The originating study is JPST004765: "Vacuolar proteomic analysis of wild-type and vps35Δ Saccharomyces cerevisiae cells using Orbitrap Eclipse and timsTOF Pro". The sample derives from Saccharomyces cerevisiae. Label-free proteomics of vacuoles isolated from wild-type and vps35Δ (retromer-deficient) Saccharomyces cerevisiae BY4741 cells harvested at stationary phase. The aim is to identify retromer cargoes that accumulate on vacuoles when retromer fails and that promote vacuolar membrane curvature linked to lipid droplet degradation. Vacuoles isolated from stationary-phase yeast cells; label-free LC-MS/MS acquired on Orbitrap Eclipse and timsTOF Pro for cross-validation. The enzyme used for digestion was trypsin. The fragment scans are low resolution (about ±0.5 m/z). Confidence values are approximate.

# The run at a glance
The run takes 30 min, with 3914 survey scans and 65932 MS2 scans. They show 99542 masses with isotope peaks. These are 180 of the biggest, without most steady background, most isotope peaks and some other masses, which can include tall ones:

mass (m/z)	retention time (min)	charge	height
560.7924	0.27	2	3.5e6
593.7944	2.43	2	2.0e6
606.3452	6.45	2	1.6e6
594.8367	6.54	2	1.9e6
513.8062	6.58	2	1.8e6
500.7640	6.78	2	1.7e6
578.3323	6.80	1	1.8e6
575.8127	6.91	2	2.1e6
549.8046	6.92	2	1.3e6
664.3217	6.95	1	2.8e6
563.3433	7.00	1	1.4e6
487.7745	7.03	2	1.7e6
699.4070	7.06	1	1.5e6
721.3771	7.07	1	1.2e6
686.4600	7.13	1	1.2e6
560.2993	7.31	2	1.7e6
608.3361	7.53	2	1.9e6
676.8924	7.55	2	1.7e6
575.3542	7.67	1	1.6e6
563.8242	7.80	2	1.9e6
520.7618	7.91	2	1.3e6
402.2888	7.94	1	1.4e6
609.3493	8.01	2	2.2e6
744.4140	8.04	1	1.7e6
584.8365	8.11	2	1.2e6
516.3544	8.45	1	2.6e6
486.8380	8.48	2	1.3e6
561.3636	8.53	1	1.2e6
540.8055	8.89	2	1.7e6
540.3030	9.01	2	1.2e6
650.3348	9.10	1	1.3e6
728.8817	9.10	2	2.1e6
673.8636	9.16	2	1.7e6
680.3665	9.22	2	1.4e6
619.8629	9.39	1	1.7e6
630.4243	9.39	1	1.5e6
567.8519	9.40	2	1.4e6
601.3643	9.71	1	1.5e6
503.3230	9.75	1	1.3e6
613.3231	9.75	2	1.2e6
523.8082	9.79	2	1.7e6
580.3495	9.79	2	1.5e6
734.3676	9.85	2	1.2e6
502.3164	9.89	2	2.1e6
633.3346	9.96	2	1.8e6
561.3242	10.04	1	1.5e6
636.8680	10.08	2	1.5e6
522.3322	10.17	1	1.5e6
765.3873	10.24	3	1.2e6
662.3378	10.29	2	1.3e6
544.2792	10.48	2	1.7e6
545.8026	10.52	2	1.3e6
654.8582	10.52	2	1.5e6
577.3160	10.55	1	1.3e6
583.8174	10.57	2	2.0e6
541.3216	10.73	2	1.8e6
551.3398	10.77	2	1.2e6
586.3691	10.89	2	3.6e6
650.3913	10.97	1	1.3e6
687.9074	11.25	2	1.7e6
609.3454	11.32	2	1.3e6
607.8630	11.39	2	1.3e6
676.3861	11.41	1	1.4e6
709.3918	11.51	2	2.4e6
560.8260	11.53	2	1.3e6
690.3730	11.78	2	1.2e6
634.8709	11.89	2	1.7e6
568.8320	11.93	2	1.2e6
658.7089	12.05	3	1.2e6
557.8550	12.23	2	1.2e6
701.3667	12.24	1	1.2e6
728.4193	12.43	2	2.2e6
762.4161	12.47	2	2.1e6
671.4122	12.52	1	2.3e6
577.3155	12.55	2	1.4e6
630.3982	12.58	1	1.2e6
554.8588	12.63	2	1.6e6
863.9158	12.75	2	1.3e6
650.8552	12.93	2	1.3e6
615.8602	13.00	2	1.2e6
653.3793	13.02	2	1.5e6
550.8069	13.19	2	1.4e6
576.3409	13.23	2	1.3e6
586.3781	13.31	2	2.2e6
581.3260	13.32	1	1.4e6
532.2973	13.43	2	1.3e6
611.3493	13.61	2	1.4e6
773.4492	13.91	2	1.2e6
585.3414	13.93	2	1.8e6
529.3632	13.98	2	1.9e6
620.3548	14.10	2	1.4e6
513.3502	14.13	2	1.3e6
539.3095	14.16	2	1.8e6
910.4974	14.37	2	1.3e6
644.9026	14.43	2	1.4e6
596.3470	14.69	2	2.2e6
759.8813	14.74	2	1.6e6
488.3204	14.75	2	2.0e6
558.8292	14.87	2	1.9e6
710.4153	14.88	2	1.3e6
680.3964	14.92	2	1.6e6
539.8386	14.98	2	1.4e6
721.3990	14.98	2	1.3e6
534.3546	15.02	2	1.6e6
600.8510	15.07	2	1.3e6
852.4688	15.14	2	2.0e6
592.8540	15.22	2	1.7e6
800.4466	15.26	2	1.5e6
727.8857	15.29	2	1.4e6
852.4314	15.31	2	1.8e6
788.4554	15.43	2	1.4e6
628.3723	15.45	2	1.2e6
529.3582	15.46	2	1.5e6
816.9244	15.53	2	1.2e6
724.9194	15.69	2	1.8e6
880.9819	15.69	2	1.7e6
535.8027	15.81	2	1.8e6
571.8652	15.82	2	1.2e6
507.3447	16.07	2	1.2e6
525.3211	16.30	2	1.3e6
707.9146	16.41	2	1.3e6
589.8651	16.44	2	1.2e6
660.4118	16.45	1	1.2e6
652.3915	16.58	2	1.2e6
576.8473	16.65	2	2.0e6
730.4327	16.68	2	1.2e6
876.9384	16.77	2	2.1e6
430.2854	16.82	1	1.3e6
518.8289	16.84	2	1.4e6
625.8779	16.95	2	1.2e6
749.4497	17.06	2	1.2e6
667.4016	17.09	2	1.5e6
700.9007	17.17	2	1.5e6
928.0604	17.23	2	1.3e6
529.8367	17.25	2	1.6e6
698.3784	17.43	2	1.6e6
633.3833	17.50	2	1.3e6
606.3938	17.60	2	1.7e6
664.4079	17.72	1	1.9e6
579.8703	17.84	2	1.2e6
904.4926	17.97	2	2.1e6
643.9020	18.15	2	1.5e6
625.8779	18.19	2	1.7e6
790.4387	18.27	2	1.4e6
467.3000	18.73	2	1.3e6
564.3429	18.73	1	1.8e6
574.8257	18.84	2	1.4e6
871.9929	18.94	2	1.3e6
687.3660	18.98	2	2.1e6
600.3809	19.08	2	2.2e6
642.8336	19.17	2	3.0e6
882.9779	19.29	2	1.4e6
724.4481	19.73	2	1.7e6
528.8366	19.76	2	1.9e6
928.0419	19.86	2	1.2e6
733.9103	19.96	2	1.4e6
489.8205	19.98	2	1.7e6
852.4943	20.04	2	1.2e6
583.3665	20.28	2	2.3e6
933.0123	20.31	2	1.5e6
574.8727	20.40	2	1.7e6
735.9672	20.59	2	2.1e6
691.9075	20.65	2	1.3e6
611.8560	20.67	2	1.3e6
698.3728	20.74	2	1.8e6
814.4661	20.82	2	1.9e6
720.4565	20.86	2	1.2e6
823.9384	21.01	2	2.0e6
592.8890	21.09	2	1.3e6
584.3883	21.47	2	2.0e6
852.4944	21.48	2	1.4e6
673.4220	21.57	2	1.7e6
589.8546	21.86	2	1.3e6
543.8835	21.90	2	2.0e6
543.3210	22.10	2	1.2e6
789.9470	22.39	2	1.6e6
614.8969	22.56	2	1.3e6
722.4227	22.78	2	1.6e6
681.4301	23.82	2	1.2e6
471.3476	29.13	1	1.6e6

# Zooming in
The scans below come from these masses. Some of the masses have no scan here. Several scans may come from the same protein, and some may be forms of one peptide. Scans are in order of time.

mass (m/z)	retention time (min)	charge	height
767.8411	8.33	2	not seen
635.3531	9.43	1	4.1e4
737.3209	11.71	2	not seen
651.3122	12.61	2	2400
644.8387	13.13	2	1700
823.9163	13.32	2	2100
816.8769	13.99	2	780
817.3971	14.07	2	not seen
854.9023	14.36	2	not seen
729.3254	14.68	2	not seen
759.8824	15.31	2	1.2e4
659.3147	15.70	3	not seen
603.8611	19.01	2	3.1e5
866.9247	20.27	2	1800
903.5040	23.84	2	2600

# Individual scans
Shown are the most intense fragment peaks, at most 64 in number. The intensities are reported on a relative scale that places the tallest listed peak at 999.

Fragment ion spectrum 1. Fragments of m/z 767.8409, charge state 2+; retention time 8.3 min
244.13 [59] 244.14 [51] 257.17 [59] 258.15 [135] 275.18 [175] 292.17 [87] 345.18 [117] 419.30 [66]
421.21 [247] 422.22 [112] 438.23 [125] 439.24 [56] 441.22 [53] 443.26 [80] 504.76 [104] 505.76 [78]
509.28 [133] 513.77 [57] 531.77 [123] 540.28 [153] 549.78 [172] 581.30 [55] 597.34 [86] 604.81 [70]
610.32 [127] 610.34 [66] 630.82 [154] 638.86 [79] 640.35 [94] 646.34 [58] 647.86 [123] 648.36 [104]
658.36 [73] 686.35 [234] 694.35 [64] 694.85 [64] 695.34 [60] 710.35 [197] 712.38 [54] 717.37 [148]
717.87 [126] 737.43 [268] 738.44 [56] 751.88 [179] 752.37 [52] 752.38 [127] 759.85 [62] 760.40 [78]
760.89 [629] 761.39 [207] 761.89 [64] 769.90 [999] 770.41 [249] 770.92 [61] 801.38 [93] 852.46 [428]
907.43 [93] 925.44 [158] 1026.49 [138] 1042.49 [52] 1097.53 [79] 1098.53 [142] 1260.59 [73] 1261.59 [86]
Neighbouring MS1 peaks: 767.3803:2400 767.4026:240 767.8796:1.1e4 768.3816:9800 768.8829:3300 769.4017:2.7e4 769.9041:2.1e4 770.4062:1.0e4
Peptide call: DQLSHESQTAYQQ 0.99
Protein: Endonuclease NBR9 (NBR9, Q08954)
Peaks accounted for: 421.21 -> y3-NH3+ | 710.35 -> b6+ | 275.18 -> y2+ | 925.44 -> b8+ | 630.82 -> b11++ | 1026.49 -> b9+ | 258.15 -> y2-NH3+ | 509.28 -> y4+ | 610.32 -> y5+ | 438.23 -> y3+ | 907.43 -> b8-H2O+ | 1097.53 -> b10+ | 1260.59 -> b11+ | 694.85 -> b12++ | 244.13 -> b2+ | 257.17 -> y2-H2O+ | 646.34 -> y11++ | 513.77 -> b9++ | 581.30 -> b5+

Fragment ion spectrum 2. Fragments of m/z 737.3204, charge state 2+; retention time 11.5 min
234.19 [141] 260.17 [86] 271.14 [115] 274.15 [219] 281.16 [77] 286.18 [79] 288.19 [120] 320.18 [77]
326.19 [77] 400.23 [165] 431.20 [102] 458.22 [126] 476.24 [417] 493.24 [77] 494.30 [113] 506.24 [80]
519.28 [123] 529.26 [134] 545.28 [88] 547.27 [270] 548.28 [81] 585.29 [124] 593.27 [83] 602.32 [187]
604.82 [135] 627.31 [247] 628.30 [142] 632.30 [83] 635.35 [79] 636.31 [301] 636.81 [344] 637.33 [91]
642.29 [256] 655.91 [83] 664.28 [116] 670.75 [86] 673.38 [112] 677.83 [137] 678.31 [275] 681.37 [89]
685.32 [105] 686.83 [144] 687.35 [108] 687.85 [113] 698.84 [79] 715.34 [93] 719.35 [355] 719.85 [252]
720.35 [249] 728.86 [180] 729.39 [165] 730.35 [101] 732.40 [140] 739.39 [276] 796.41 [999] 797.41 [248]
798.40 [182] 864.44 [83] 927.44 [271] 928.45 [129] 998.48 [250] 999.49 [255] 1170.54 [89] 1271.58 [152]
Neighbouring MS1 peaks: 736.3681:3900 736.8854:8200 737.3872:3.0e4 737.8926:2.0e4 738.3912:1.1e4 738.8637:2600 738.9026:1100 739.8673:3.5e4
Peptide call: TTTGDAMGMNM(ox)ISK 0.75; TTTGDAMGM(ox)NMISK 0.20
Positional isomers that this scan does not fully resolve.
Protein: 3-hydroxy-3-methylglutaryl-coenzyme A reductase 2 (HMG2, P12684) (or a close relative)
Peaks accounted for under the best match: 796.41 -> y7+ | 476.24 -> b5+ | 636.31 -> y12++ | 739.39 -> y6+ | 678.31 -> b7+ | 927.44 -> y8+ | 547.27 -> b6+ | 998.48 -> y9+ | 797.41 -> y7+ iso1 | 1271.58 -> y12+ | 686.83 -> y13++ | 234.19 -> y2+ | 529.26 -> b6-H2O+ | 928.45 -> y8+ iso1 | 458.22 -> b5-H2O+ | 519.28 -> a6+ | 494.30 -> y4+ | 1170.54 -> y11+ | 548.28 -> b6+ iso1 | 286.18 -> b3-H2O+

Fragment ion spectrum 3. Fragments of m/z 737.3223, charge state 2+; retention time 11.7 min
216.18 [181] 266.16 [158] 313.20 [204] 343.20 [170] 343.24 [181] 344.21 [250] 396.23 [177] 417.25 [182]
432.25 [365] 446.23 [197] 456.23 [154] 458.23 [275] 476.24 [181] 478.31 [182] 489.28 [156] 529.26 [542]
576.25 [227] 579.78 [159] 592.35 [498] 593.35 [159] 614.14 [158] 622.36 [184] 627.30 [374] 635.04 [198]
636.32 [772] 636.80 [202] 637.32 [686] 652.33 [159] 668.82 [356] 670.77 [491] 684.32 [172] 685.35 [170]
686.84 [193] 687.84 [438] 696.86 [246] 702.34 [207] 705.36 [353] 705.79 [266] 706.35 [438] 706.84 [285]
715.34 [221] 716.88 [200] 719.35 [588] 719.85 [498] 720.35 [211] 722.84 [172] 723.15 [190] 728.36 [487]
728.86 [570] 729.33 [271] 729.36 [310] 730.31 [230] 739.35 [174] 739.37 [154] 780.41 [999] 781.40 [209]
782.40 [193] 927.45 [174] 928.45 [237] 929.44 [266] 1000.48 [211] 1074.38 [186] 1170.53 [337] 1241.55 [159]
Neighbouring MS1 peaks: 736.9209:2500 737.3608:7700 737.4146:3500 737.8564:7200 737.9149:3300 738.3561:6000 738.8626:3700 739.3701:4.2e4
Peptide call: TTTGDAM(ox)GMNMISK 0.99
Protein: 3-hydroxy-3-methylglutaryl-coenzyme A reductase 2 (HMG2, P12684) (or a close relative)
Peaks accounted for: 780.41 -> y7+ | 636.32 -> y12++ | 529.26 -> b6-H2O+ | 592.35 -> y5+ | 728.36 -> precursor-H2O++ | 1170.53 -> y11+ | 458.23 -> b5-H2O+ | 781.40 -> y7+ iso1 | 686.84 -> y13++ | 478.31 -> y4+ | 216.18 -> y2-H2O+ | 343.24 -> b4-H2O+ | 476.24 -> b5+ | 927.45 -> y8+ | 593.35 -> y5+ iso1

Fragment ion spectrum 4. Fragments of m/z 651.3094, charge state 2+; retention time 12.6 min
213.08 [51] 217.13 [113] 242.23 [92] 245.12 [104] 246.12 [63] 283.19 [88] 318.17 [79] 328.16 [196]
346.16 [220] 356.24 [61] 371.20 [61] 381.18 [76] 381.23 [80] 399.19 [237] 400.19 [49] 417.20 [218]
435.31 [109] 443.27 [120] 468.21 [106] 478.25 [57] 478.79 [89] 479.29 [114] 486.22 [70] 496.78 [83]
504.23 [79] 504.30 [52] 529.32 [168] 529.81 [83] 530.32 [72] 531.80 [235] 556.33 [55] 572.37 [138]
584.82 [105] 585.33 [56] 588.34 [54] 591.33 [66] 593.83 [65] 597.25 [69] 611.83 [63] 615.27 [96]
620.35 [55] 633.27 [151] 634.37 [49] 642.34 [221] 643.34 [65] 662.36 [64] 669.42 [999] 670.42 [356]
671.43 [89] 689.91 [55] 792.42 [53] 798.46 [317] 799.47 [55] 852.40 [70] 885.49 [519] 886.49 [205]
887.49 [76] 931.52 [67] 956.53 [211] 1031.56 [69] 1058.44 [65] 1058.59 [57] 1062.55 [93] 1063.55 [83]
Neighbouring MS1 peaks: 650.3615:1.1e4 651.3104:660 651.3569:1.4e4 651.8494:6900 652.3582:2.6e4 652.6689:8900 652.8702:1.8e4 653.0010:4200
Peptide call: DETASEPHFLR 0.99
Protein: 3-hydroxy-3-methylglutaryl-coenzyme A reductase 2 (HMG2, P12684)
Peaks accounted for: 669.42 -> y5+ | 885.49 -> y7+ | 670.42 -> y5+ iso1 | 798.46 -> y6+ | 399.19 -> b4-H2O+ | 642.34 -> precursor-H2O++ | 346.16 -> b3+ | 417.20 -> b4+ | 956.53 -> y8+ | 886.49 -> y7+ iso1 | 328.16 -> b3-H2O+ | 529.32 -> y9++ | 633.27 -> b6+ | 572.37 -> y4+ | 443.27 -> y7++ | 217.13 -> a2+ | 435.31 -> y3+ | 584.82 -> y10-H2O++ | 245.12 -> b2+ | 615.27 -> b6-H2O+ | 478.79 -> y8++ | 504.23 -> b5+ | 318.17 -> a3+ | 486.22 -> b5-H2O+ | 593.83 -> y10++ | 799.47 -> y6+ iso1 | 634.37 -> b6+ iso1

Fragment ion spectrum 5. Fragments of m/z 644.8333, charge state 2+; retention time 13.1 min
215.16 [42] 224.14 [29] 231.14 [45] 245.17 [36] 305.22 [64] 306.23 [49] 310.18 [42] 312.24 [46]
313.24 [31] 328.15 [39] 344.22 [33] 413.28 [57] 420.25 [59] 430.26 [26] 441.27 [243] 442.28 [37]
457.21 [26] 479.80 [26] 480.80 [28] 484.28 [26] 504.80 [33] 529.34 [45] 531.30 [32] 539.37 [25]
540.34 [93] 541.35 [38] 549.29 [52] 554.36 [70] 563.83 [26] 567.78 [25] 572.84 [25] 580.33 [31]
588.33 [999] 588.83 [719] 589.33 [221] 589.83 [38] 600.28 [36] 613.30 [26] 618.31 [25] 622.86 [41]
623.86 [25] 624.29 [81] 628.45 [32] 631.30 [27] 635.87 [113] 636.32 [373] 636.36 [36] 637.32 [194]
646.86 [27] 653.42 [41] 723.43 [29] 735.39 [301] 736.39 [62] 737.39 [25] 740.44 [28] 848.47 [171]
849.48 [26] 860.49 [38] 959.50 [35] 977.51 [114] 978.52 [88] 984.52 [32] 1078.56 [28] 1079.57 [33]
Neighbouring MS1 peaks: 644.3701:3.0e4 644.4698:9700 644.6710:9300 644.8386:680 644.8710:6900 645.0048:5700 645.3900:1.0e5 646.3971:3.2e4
Peptide call: IPTELVSEN(deam)GTK 0.98
Protein: 3-hydroxy-3-methylglutaryl-coenzyme A reductase 2 (HMG2, P12684)
Peaks accounted for: 588.33 -> y11++ | 636.32 -> y6+ | 735.39 -> y7+ | 441.27 -> b4+ | 848.47 -> y8+ | 977.51 -> y9+ | 635.87 -> precursor-H2O++ | 978.52 -> y9+ iso1 | 554.36 -> b5+ | 305.22 -> y3+ | 736.39 -> y7+ iso1 | 420.25 -> y4+ | 413.28 -> a4+ | 549.29 -> y5+ | 312.24 -> b3+ | 231.14 -> y2-NH3+ | 653.42 -> b6+ | 442.28 -> b4+ iso1 | 959.50 -> y9-H2O+ | 984.52 -> b9+ | 740.44 -> b7+ | 1078.56 -> y10+ | 849.48 -> y8+ iso1 | 618.31 -> y6-H2O+

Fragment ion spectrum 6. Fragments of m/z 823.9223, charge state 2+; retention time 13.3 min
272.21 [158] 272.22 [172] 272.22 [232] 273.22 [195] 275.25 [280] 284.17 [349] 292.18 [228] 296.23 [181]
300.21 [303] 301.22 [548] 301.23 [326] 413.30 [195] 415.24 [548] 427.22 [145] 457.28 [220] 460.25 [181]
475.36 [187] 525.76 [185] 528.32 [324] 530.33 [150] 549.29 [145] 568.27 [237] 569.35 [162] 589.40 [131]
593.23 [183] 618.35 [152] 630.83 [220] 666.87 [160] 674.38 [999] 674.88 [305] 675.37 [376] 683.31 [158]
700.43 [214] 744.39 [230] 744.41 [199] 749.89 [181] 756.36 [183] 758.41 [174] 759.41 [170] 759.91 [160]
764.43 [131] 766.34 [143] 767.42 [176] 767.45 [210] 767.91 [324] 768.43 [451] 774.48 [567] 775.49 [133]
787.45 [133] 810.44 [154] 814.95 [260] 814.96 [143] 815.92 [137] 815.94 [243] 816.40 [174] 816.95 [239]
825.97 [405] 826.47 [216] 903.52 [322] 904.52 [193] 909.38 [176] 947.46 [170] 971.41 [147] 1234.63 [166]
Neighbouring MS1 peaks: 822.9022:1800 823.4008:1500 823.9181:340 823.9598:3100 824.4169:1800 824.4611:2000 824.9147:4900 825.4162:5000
Peptide call: IWLDSEEGQNSIKK 0.99
Protein: 3-hydroxy-3-methylglutaryl-coenzyme A reductase 2 (HMG2, P12684)
Peaks accounted for: 674.38 -> y12++ | 774.48 -> y7+ | 528.32 -> b4+ | 903.52 -> y8+ | 300.21 -> b2+ | 275.25 -> y2+ | 814.95 -> precursor-H2O++ | 272.22 -> a2+ | 744.39 -> b6+ | 700.43 -> y6-NH3+ | 767.45 -> y13++ | 413.30 -> b3+ | 904.52 -> y8+ iso1 | 475.36 -> y4+ | 1234.63 -> y11+ | 775.49 -> y7+ iso1 | 589.40 -> y5+

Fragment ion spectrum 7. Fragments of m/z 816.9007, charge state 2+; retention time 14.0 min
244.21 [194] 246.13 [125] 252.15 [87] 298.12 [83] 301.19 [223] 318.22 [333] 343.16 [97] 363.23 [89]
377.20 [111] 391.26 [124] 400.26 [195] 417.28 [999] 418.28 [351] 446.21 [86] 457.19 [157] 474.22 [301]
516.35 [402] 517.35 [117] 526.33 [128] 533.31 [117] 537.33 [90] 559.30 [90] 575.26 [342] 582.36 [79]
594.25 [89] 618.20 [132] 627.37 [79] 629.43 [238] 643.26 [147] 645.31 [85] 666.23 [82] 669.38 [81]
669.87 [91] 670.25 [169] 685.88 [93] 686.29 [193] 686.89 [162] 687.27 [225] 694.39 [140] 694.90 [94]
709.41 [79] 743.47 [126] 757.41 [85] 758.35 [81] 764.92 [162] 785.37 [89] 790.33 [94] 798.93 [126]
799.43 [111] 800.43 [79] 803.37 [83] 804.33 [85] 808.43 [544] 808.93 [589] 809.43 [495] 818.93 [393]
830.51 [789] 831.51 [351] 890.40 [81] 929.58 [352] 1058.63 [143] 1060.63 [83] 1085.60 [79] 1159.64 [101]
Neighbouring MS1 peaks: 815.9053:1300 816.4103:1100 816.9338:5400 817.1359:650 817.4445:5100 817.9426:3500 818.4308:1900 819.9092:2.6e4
Peptide call: NMNNTEVSNLVVNGK 0.99
Protein: 3-hydroxy-3-methylglutaryl-coenzyme A reductase 2 (HMG2, P12684)
Peaks accounted for: 417.28 -> y4+ | 830.51 -> y8+ | 516.35 -> y5+ | 929.58 -> y9+ | 418.28 -> y4+ iso1 | 831.51 -> y8+ iso1 | 575.26 -> b5+ | 318.22 -> y3+ | 474.22 -> b4+ | 629.43 -> y6+ | 687.27 -> b6-NH3+ | 301.19 -> y3-NH3+ | 400.26 -> y4-NH3+ | 686.29 -> b6-H2O+ | 457.19 -> b4-NH3+ | 1058.63 -> y10+ | 694.39 -> y13++ | 743.47 -> y7+ | 246.13 -> b2+ | 517.35 -> y5+ iso1 | 1159.64 -> y11+ | 343.16 -> b3-NH3+ | 785.37 -> b7-H2O+ | 446.21 -> a4+ | 803.37 -> b7+ | 890.40 -> b8+

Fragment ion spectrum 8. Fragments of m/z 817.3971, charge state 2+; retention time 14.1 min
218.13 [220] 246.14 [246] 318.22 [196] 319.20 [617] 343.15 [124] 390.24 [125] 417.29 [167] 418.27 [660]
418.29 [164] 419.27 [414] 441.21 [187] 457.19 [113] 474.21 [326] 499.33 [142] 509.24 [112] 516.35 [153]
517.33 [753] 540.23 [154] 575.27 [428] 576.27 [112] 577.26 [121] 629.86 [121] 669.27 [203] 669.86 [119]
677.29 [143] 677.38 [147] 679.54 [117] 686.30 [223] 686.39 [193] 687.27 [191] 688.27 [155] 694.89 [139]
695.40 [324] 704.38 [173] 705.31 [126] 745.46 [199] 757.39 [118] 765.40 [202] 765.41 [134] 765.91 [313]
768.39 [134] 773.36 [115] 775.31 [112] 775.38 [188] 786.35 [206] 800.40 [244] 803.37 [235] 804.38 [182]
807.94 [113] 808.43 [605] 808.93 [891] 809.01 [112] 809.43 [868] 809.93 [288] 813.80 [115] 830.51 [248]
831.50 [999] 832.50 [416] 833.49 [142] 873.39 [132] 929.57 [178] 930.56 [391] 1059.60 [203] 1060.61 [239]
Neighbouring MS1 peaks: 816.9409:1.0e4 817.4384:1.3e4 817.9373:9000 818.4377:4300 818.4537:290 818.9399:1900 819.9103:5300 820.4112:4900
Relative to scan 7, this peptide measures about 0.99 Da heavier. The peaks in common include that scan's b2+, b4+, b5+ and b7+.
Peptide call: NMNNTEVSNLVVN(deam)GK 0.70; NMNNTEVSN(deam)LVVNGK 0.10
Positional isomers that this scan does not fully resolve.
Protein: 3-hydroxy-3-methylglutaryl-coenzyme A reductase 2 (HMG2, P12684), if the peptide is right
Peaks accounted for under the best match: 831.50 -> y8+ | 517.33 -> y5+ | 418.27 -> y4+ | 319.20 -> y3+ | 808.43 -> precursor-H2O++ | 575.27 -> b5+ | 832.50 -> y8+ iso1 | 930.56 -> y9+ | 474.21 -> b4+ | 246.14 -> b2+ | 803.37 -> b7+ | 686.30 -> b6-H2O+ | 218.13 -> a2+ | 786.35 -> b7-NH3+ | 1059.60 -> y10+ | 775.38 -> a7+ | 704.38 -> b6+ | 499.33 -> y5-H2O+ | 694.89 -> y13++ | 873.39 -> b8-NH3+ | 343.15 -> b3-NH3+ | 457.19 -> b4-NH3+ | 576.27 -> b5+ iso1

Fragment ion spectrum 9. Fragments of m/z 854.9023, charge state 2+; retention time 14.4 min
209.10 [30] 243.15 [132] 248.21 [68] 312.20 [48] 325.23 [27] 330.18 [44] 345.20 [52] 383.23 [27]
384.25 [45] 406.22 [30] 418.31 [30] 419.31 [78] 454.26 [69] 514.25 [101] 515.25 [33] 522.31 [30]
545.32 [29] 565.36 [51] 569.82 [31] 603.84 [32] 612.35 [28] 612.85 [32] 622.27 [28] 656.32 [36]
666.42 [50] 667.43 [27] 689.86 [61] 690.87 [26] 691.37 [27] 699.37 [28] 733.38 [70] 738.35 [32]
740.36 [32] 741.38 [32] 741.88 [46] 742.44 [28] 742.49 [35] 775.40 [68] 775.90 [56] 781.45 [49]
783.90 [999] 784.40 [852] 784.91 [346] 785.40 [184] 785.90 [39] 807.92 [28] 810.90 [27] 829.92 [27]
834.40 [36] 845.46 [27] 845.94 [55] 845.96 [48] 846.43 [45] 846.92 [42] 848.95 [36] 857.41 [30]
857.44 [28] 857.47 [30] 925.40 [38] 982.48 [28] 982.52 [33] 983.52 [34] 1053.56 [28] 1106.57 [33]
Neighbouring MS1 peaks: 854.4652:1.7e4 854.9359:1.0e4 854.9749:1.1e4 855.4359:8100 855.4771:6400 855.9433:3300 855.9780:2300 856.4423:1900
Peptide call: AAPVDSDANSDTFGLTK 0.99
Protein: Chromatin structure-remodeling complex protein RSC3 (RSC3, Q06639)
Peaks accounted for: 783.90 -> y15++ | 454.26 -> b5+ | 248.21 -> y2+ | 565.36 -> y5+ | 666.42 -> y6+ | 781.45 -> y7+ | 656.32 -> b7+ | 982.52 -> y9+ | 418.31 -> y4+ | 1053.56 -> y10+ | 699.37 -> a8+ | 667.43 -> y6+ iso1

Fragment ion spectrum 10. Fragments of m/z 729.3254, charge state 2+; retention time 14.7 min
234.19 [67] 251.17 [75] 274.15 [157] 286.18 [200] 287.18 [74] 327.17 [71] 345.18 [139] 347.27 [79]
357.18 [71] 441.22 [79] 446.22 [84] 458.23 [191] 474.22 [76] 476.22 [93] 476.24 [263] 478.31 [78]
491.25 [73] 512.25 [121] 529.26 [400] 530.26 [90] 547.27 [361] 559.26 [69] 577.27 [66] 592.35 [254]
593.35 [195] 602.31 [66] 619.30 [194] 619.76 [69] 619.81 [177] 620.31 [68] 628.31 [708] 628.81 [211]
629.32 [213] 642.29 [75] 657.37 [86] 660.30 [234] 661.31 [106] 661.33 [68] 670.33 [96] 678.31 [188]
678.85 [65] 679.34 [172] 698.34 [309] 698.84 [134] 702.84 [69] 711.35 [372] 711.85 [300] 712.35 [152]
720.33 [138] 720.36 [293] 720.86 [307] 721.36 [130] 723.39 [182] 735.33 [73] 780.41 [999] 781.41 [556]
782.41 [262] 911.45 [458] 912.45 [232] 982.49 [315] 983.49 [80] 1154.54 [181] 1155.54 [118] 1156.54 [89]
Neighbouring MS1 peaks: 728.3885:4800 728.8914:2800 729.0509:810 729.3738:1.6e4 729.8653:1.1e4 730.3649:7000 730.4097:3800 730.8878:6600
Relative to scan 3, this peptide measures about 15.99 Da lighter. Shared peaks include that scan's b5+, y4+, y5+ and y7+. Shifted by that mass, divided by the ion's charge: that scan's y8+ to 911.45, y11+ to 1154.54, y12++ to 628.31, y13++ to 678.85.
Peptide call: TTTGDAMGMNMISK 0.99
Protein: 3-hydroxy-3-methylglutaryl-coenzyme A reductase 2 (HMG2, P12684) (or a close relative)
Peaks accounted for: 780.41 -> y7+ | 628.31 -> y12++ | 781.41 -> y7+ iso1 | 911.45 -> y8+ | 529.26 -> b6-H2O+ | 547.27 -> b6+ | 982.49 -> y9+ | 720.36 -> precursor-H2O++ | 476.24 -> b5+ | 592.35 -> y5+ | 660.30 -> b7-H2O+ | 912.45 -> y8+ iso1 | 286.18 -> b3-H2O+ | 458.23 -> b5-H2O+ | 678.31 -> b7+ | 723.39 -> y6+ | 1154.54 -> y11+ | 1155.54 -> y11+ iso1 | 661.31 -> b7-H2O+ iso1 | 530.26 -> b6-H2O+ iso1 | 983.49 -> y9+ iso1 | 347.27 -> y3+ | 478.31 -> y4+ | 735.33 -> b8+ | 234.19 -> y2+ | 678.85 -> y13++

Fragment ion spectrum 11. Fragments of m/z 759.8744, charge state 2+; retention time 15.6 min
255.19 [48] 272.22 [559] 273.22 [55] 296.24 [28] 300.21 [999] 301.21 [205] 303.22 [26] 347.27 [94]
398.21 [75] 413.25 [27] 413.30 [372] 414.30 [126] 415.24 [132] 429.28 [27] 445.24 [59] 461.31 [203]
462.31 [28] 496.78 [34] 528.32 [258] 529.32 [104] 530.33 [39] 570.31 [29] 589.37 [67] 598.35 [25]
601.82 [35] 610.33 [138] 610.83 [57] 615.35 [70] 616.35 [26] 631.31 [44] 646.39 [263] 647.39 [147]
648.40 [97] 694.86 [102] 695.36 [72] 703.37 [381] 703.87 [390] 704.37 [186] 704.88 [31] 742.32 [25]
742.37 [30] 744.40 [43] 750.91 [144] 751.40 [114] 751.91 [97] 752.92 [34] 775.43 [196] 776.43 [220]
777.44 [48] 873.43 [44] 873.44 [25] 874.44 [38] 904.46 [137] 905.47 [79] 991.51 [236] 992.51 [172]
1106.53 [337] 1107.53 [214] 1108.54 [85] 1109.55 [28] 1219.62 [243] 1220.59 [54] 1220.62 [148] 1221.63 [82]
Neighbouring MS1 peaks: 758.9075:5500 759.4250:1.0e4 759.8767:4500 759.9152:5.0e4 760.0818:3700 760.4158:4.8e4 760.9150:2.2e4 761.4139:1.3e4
Against scan 6, the neutral mass is about 128.10 Da lighter. Shared peaks include scan 6's b2+, b3+, b4+ and b6+. Moved by the same mass: scan 6's y4+ to 347.27 (y3+ here), y5+ to 461.31 (y4+ here), y7+ to 646.39 (y6+ here), y8+ to 775.43 (y7+ here), y11+ to 1106.53 (y10+ here).
Peptide call: IWLDSEEGQNSIK 0.99
Protein: 3-hydroxy-3-methylglutaryl-coenzyme A reductase 2 (HMG2, P12684)
Peaks accounted for: 300.21 -> b2+ | 272.22 -> a2+ | 703.37 -> y12++ | 413.30 -> b3+ | 1106.53 -> y10+ | 646.39 -> y6+ | 528.32 -> b4+ | 1219.62 -> y11+ | 991.51 -> y9+ | 1107.53 -> y10+ iso1 | 461.31 -> y4+ | 775.43 -> y7+ | 992.51 -> y9+ iso1 | 647.39 -> y6+ iso1 | 750.91 -> precursor-H2O++ | 610.33 -> y11++ | 904.46 -> y8+ | 414.30 -> b3+ iso1 | 529.32 -> b4+ iso1 | 347.27 -> y3+ | 905.47 -> y8+ iso1 | 615.35 -> b5+ | 589.37 -> y5+ | 1220.59 -> y11+ iso1 | 873.43 -> b7+ | 744.40 -> b6+ | 462.31 -> y4+ iso1 | 616.35 -> b5+ iso1 | 598.35 -> b5-NH3+

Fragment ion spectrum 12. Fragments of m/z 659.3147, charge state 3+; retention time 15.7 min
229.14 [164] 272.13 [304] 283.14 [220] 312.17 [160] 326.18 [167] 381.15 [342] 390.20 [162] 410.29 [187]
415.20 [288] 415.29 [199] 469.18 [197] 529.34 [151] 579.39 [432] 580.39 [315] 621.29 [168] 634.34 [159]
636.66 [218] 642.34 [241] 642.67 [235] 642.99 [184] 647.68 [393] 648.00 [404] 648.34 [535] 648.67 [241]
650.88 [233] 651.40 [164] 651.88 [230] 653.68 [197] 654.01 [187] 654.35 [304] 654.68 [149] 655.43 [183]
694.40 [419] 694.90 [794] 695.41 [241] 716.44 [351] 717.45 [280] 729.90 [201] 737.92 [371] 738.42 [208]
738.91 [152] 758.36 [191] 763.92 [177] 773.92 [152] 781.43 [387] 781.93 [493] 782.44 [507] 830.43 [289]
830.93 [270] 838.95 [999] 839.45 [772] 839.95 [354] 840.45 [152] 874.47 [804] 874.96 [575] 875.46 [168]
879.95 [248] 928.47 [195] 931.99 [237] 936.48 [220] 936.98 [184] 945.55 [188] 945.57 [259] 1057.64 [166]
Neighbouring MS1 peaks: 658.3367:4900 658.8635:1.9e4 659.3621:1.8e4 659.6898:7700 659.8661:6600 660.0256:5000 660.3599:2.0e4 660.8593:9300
Peptide call: NNADSSSNEIDLHGLYVK 0.99
Protein: Endonuclease NBR9 (NBR9, Q08954)
Peaks accounted for: 838.95 -> y15++ | 874.47 -> y16++ | 579.39 -> y5+ | 694.40 -> y12++ | 781.43 -> y14++ | 737.92 -> y13++ | 716.44 -> y6+ | 272.13 -> a3+ | 415.20 -> b4+ | 650.88 -> y11++ | 283.14 -> b3-NH3+ | 653.68 -> precursor-H2O+++ | 1057.64 -> y9+ | 229.14 -> b2+ | 529.34 -> y9++

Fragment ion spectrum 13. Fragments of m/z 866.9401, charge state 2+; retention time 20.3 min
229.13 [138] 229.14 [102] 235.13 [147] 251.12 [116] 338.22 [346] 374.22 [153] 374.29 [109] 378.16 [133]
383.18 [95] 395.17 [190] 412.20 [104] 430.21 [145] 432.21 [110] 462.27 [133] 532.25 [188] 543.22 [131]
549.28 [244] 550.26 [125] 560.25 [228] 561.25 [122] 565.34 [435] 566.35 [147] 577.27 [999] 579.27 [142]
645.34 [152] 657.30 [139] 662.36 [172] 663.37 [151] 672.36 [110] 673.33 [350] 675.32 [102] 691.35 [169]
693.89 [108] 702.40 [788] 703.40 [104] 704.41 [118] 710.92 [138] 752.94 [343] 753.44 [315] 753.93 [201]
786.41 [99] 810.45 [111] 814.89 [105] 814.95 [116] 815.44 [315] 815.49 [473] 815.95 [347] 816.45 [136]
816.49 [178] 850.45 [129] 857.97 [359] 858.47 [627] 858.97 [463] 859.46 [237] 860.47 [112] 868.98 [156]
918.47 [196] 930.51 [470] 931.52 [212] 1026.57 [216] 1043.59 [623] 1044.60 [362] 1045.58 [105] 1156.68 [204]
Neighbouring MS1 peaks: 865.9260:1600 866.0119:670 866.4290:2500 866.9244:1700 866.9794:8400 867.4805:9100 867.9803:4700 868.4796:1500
Peptide call: NNSNFILDLHNIYR 0.99
Protein: 3-hydroxy-3-methylglutaryl-coenzyme A reductase 2 (HMG2, P12684)
Peaks accounted for: 577.27 -> b5+ | 702.40 -> y5+ | 1043.59 -> y8+ | 815.49 -> y6+ | 930.51 -> y7+ | 565.34 -> y4+ | 1044.60 -> y8+ iso1 | 857.97 -> precursor-H2O++ | 673.33 -> b6-NH3+ | 338.22 -> y2+ | 752.94 -> y12++ | 549.28 -> a5+ | 560.25 -> b5-NH3+ | 1026.57 -> y8-NH3+ | 931.52 -> y7+ iso1 | 1156.68 -> y9+ | 918.47 -> b8+ | 662.36 -> a6+ | 566.35 -> y4+ iso1 | 430.21 -> b4+ | 229.13 -> b2+ | 672.36 -> b6-H2O+ | 412.20 -> b4-H2O+ | 703.40 -> y5+ iso1 | 786.41 -> b7-NH3+

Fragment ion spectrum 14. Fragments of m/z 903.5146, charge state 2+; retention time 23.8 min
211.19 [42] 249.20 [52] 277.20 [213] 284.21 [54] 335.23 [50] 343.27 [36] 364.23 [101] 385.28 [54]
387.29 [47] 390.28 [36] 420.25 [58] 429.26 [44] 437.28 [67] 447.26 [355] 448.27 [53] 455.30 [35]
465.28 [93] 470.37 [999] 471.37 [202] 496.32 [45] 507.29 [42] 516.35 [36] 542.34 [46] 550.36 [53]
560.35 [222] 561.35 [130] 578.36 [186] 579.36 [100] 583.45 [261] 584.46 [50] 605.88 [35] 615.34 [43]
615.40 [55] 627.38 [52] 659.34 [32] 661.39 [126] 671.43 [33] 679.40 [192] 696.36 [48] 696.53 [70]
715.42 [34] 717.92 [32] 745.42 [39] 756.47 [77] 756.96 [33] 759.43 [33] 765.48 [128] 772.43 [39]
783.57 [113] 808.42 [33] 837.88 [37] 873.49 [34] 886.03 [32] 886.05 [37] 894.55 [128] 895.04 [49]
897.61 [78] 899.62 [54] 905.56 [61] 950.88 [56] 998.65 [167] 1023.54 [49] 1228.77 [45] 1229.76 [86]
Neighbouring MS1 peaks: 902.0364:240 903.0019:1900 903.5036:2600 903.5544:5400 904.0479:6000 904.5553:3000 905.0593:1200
Peptide call: YLSTITETNSILPILK 0.99
Protein: Chromatin structure-remodeling complex protein RSC3 (RSC3, Q06639)
Peaks accounted for: 470.37 -> y4+ | 447.26 -> b4-H2O+ | 583.45 -> y5+ | 560.35 -> b5-H2O+ | 277.20 -> b2+ | 471.37 -> y4+ iso1 | 679.40 -> b6+ | 578.36 -> b5+ | 998.65 -> y9+ | 765.48 -> y14++ or y7-H2O+ | 894.55 -> precursor-H2O++ | 661.39 -> b6-H2O+ | 783.57 -> y7+ | 364.23 -> b3+ | 465.28 -> b4+ | 897.61 -> y8+ | 696.53 -> y6+ | 437.28 -> a4+ | 550.36 -> a5+ | 249.20 -> a2+ | 584.46 -> y5+ iso1 | 1023.54 -> b9+ | 1228.77 -> y11+ | 671.43 -> y12++ | 808.42 -> b7+

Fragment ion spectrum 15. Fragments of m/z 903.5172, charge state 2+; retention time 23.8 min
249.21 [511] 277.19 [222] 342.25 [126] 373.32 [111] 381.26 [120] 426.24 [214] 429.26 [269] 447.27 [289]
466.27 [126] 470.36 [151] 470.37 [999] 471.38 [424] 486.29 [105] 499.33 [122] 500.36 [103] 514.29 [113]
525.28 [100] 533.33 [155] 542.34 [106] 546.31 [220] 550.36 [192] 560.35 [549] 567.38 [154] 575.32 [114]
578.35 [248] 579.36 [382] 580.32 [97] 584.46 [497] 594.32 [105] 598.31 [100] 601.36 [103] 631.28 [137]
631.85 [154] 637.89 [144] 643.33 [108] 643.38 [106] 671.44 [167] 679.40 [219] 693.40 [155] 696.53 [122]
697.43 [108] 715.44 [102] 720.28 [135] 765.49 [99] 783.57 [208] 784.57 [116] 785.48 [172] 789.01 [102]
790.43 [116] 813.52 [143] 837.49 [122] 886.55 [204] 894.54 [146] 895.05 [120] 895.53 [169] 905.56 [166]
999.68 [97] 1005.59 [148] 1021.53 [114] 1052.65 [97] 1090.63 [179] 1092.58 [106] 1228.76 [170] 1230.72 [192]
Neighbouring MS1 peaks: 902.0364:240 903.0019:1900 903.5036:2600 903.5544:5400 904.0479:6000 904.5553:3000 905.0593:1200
Same precursor as scan 14 and at about the same time. Shared peaks include that scan's b2+, b5+, b6+, y4+, y6+, y7+, y11+ and y12++.
Peptide call: YLSTITETNSILPILK 0.99
Protein: Chromatin structure-remodeling complex protein RSC3 (RSC3, Q06639)
Peaks accounted for: 470.37 -> y4+ | 560.35 -> b5-H2O+ | 249.21 -> a2+ | 471.38 -> y4+ iso1 | 447.27 -> b4-H2O+ | 578.35 -> b5+ | 277.19 -> b2+ | 679.40 -> b6+ | 783.57 -> y7+ | 550.36 -> a5+ | 1228.76 -> y11+ | 671.44 -> y12++ | 1005.59 -> b9-H2O+ | 894.54 -> precursor-H2O++ | 696.53 -> y6+ | 784.57 -> y7+ iso1 | 790.43 -> b7-H2O+ | 373.32 -> y3+ | 1092.58 -> b10-H2O+ | 765.49 -> y14++ or y7-H2O+

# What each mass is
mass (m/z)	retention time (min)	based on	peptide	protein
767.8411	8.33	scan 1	DQLSHESQTAYQQ	NBR9
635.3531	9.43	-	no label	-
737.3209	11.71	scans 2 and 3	TTTGDAM(ox)GMNMISK	HMG2 (or a close relative)
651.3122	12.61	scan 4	DETASEPHFLR	HMG2
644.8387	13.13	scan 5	IPTELVSEN(deam)GTK	HMG2
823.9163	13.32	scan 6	IWLDSEEGQNSIKK	HMG2
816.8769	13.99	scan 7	NMNNTEVSNLVVNGK	HMG2
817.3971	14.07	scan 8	NMNNTEVSNLVVN(deam)GK (uncertain)	HMG2, if the peptide is right
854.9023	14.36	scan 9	AAPVDSDANSDTFGLTK	RSC3
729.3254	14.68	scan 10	TTTGDAMGMNMISK	HMG2 (or a close relative)
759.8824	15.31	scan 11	IWLDSEEGQNSIK	HMG2
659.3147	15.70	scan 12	NNADSSSNEIDLHGLYVK	NBR9
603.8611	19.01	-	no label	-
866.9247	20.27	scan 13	NNSNFILDLHNIYR	HMG2
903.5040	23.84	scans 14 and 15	YLSTITETNSILPILK	RSC3

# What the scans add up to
- Scans 1 and 12: 2 peptides of Endonuclease NBR9 (NBR9, Q08954). These scans cover residues 41-53 and 88-105 of its 240 residues.
- Scans 2, 3, 4, 5, 6, 7, 10, 11 and 13: 7 peptides of 3-hydroxy-3-methylglutaryl-coenzyme A reductase 2 (HMG2, P12684). These scans cover residues 142-153, 158-171, 389-399, 611-625, 758-771 and 800-813 of its 1045 residues. 1 of the peptides could also come from a close relative. Scan 8 may belong here too.
- Scans 9, 14 and 15: 2 peptides of Chromatin structure-remodeling complex protein RSC3 (RSC3, Q06639). These scans cover residues 368-383 and 857-873 of its 885 residues.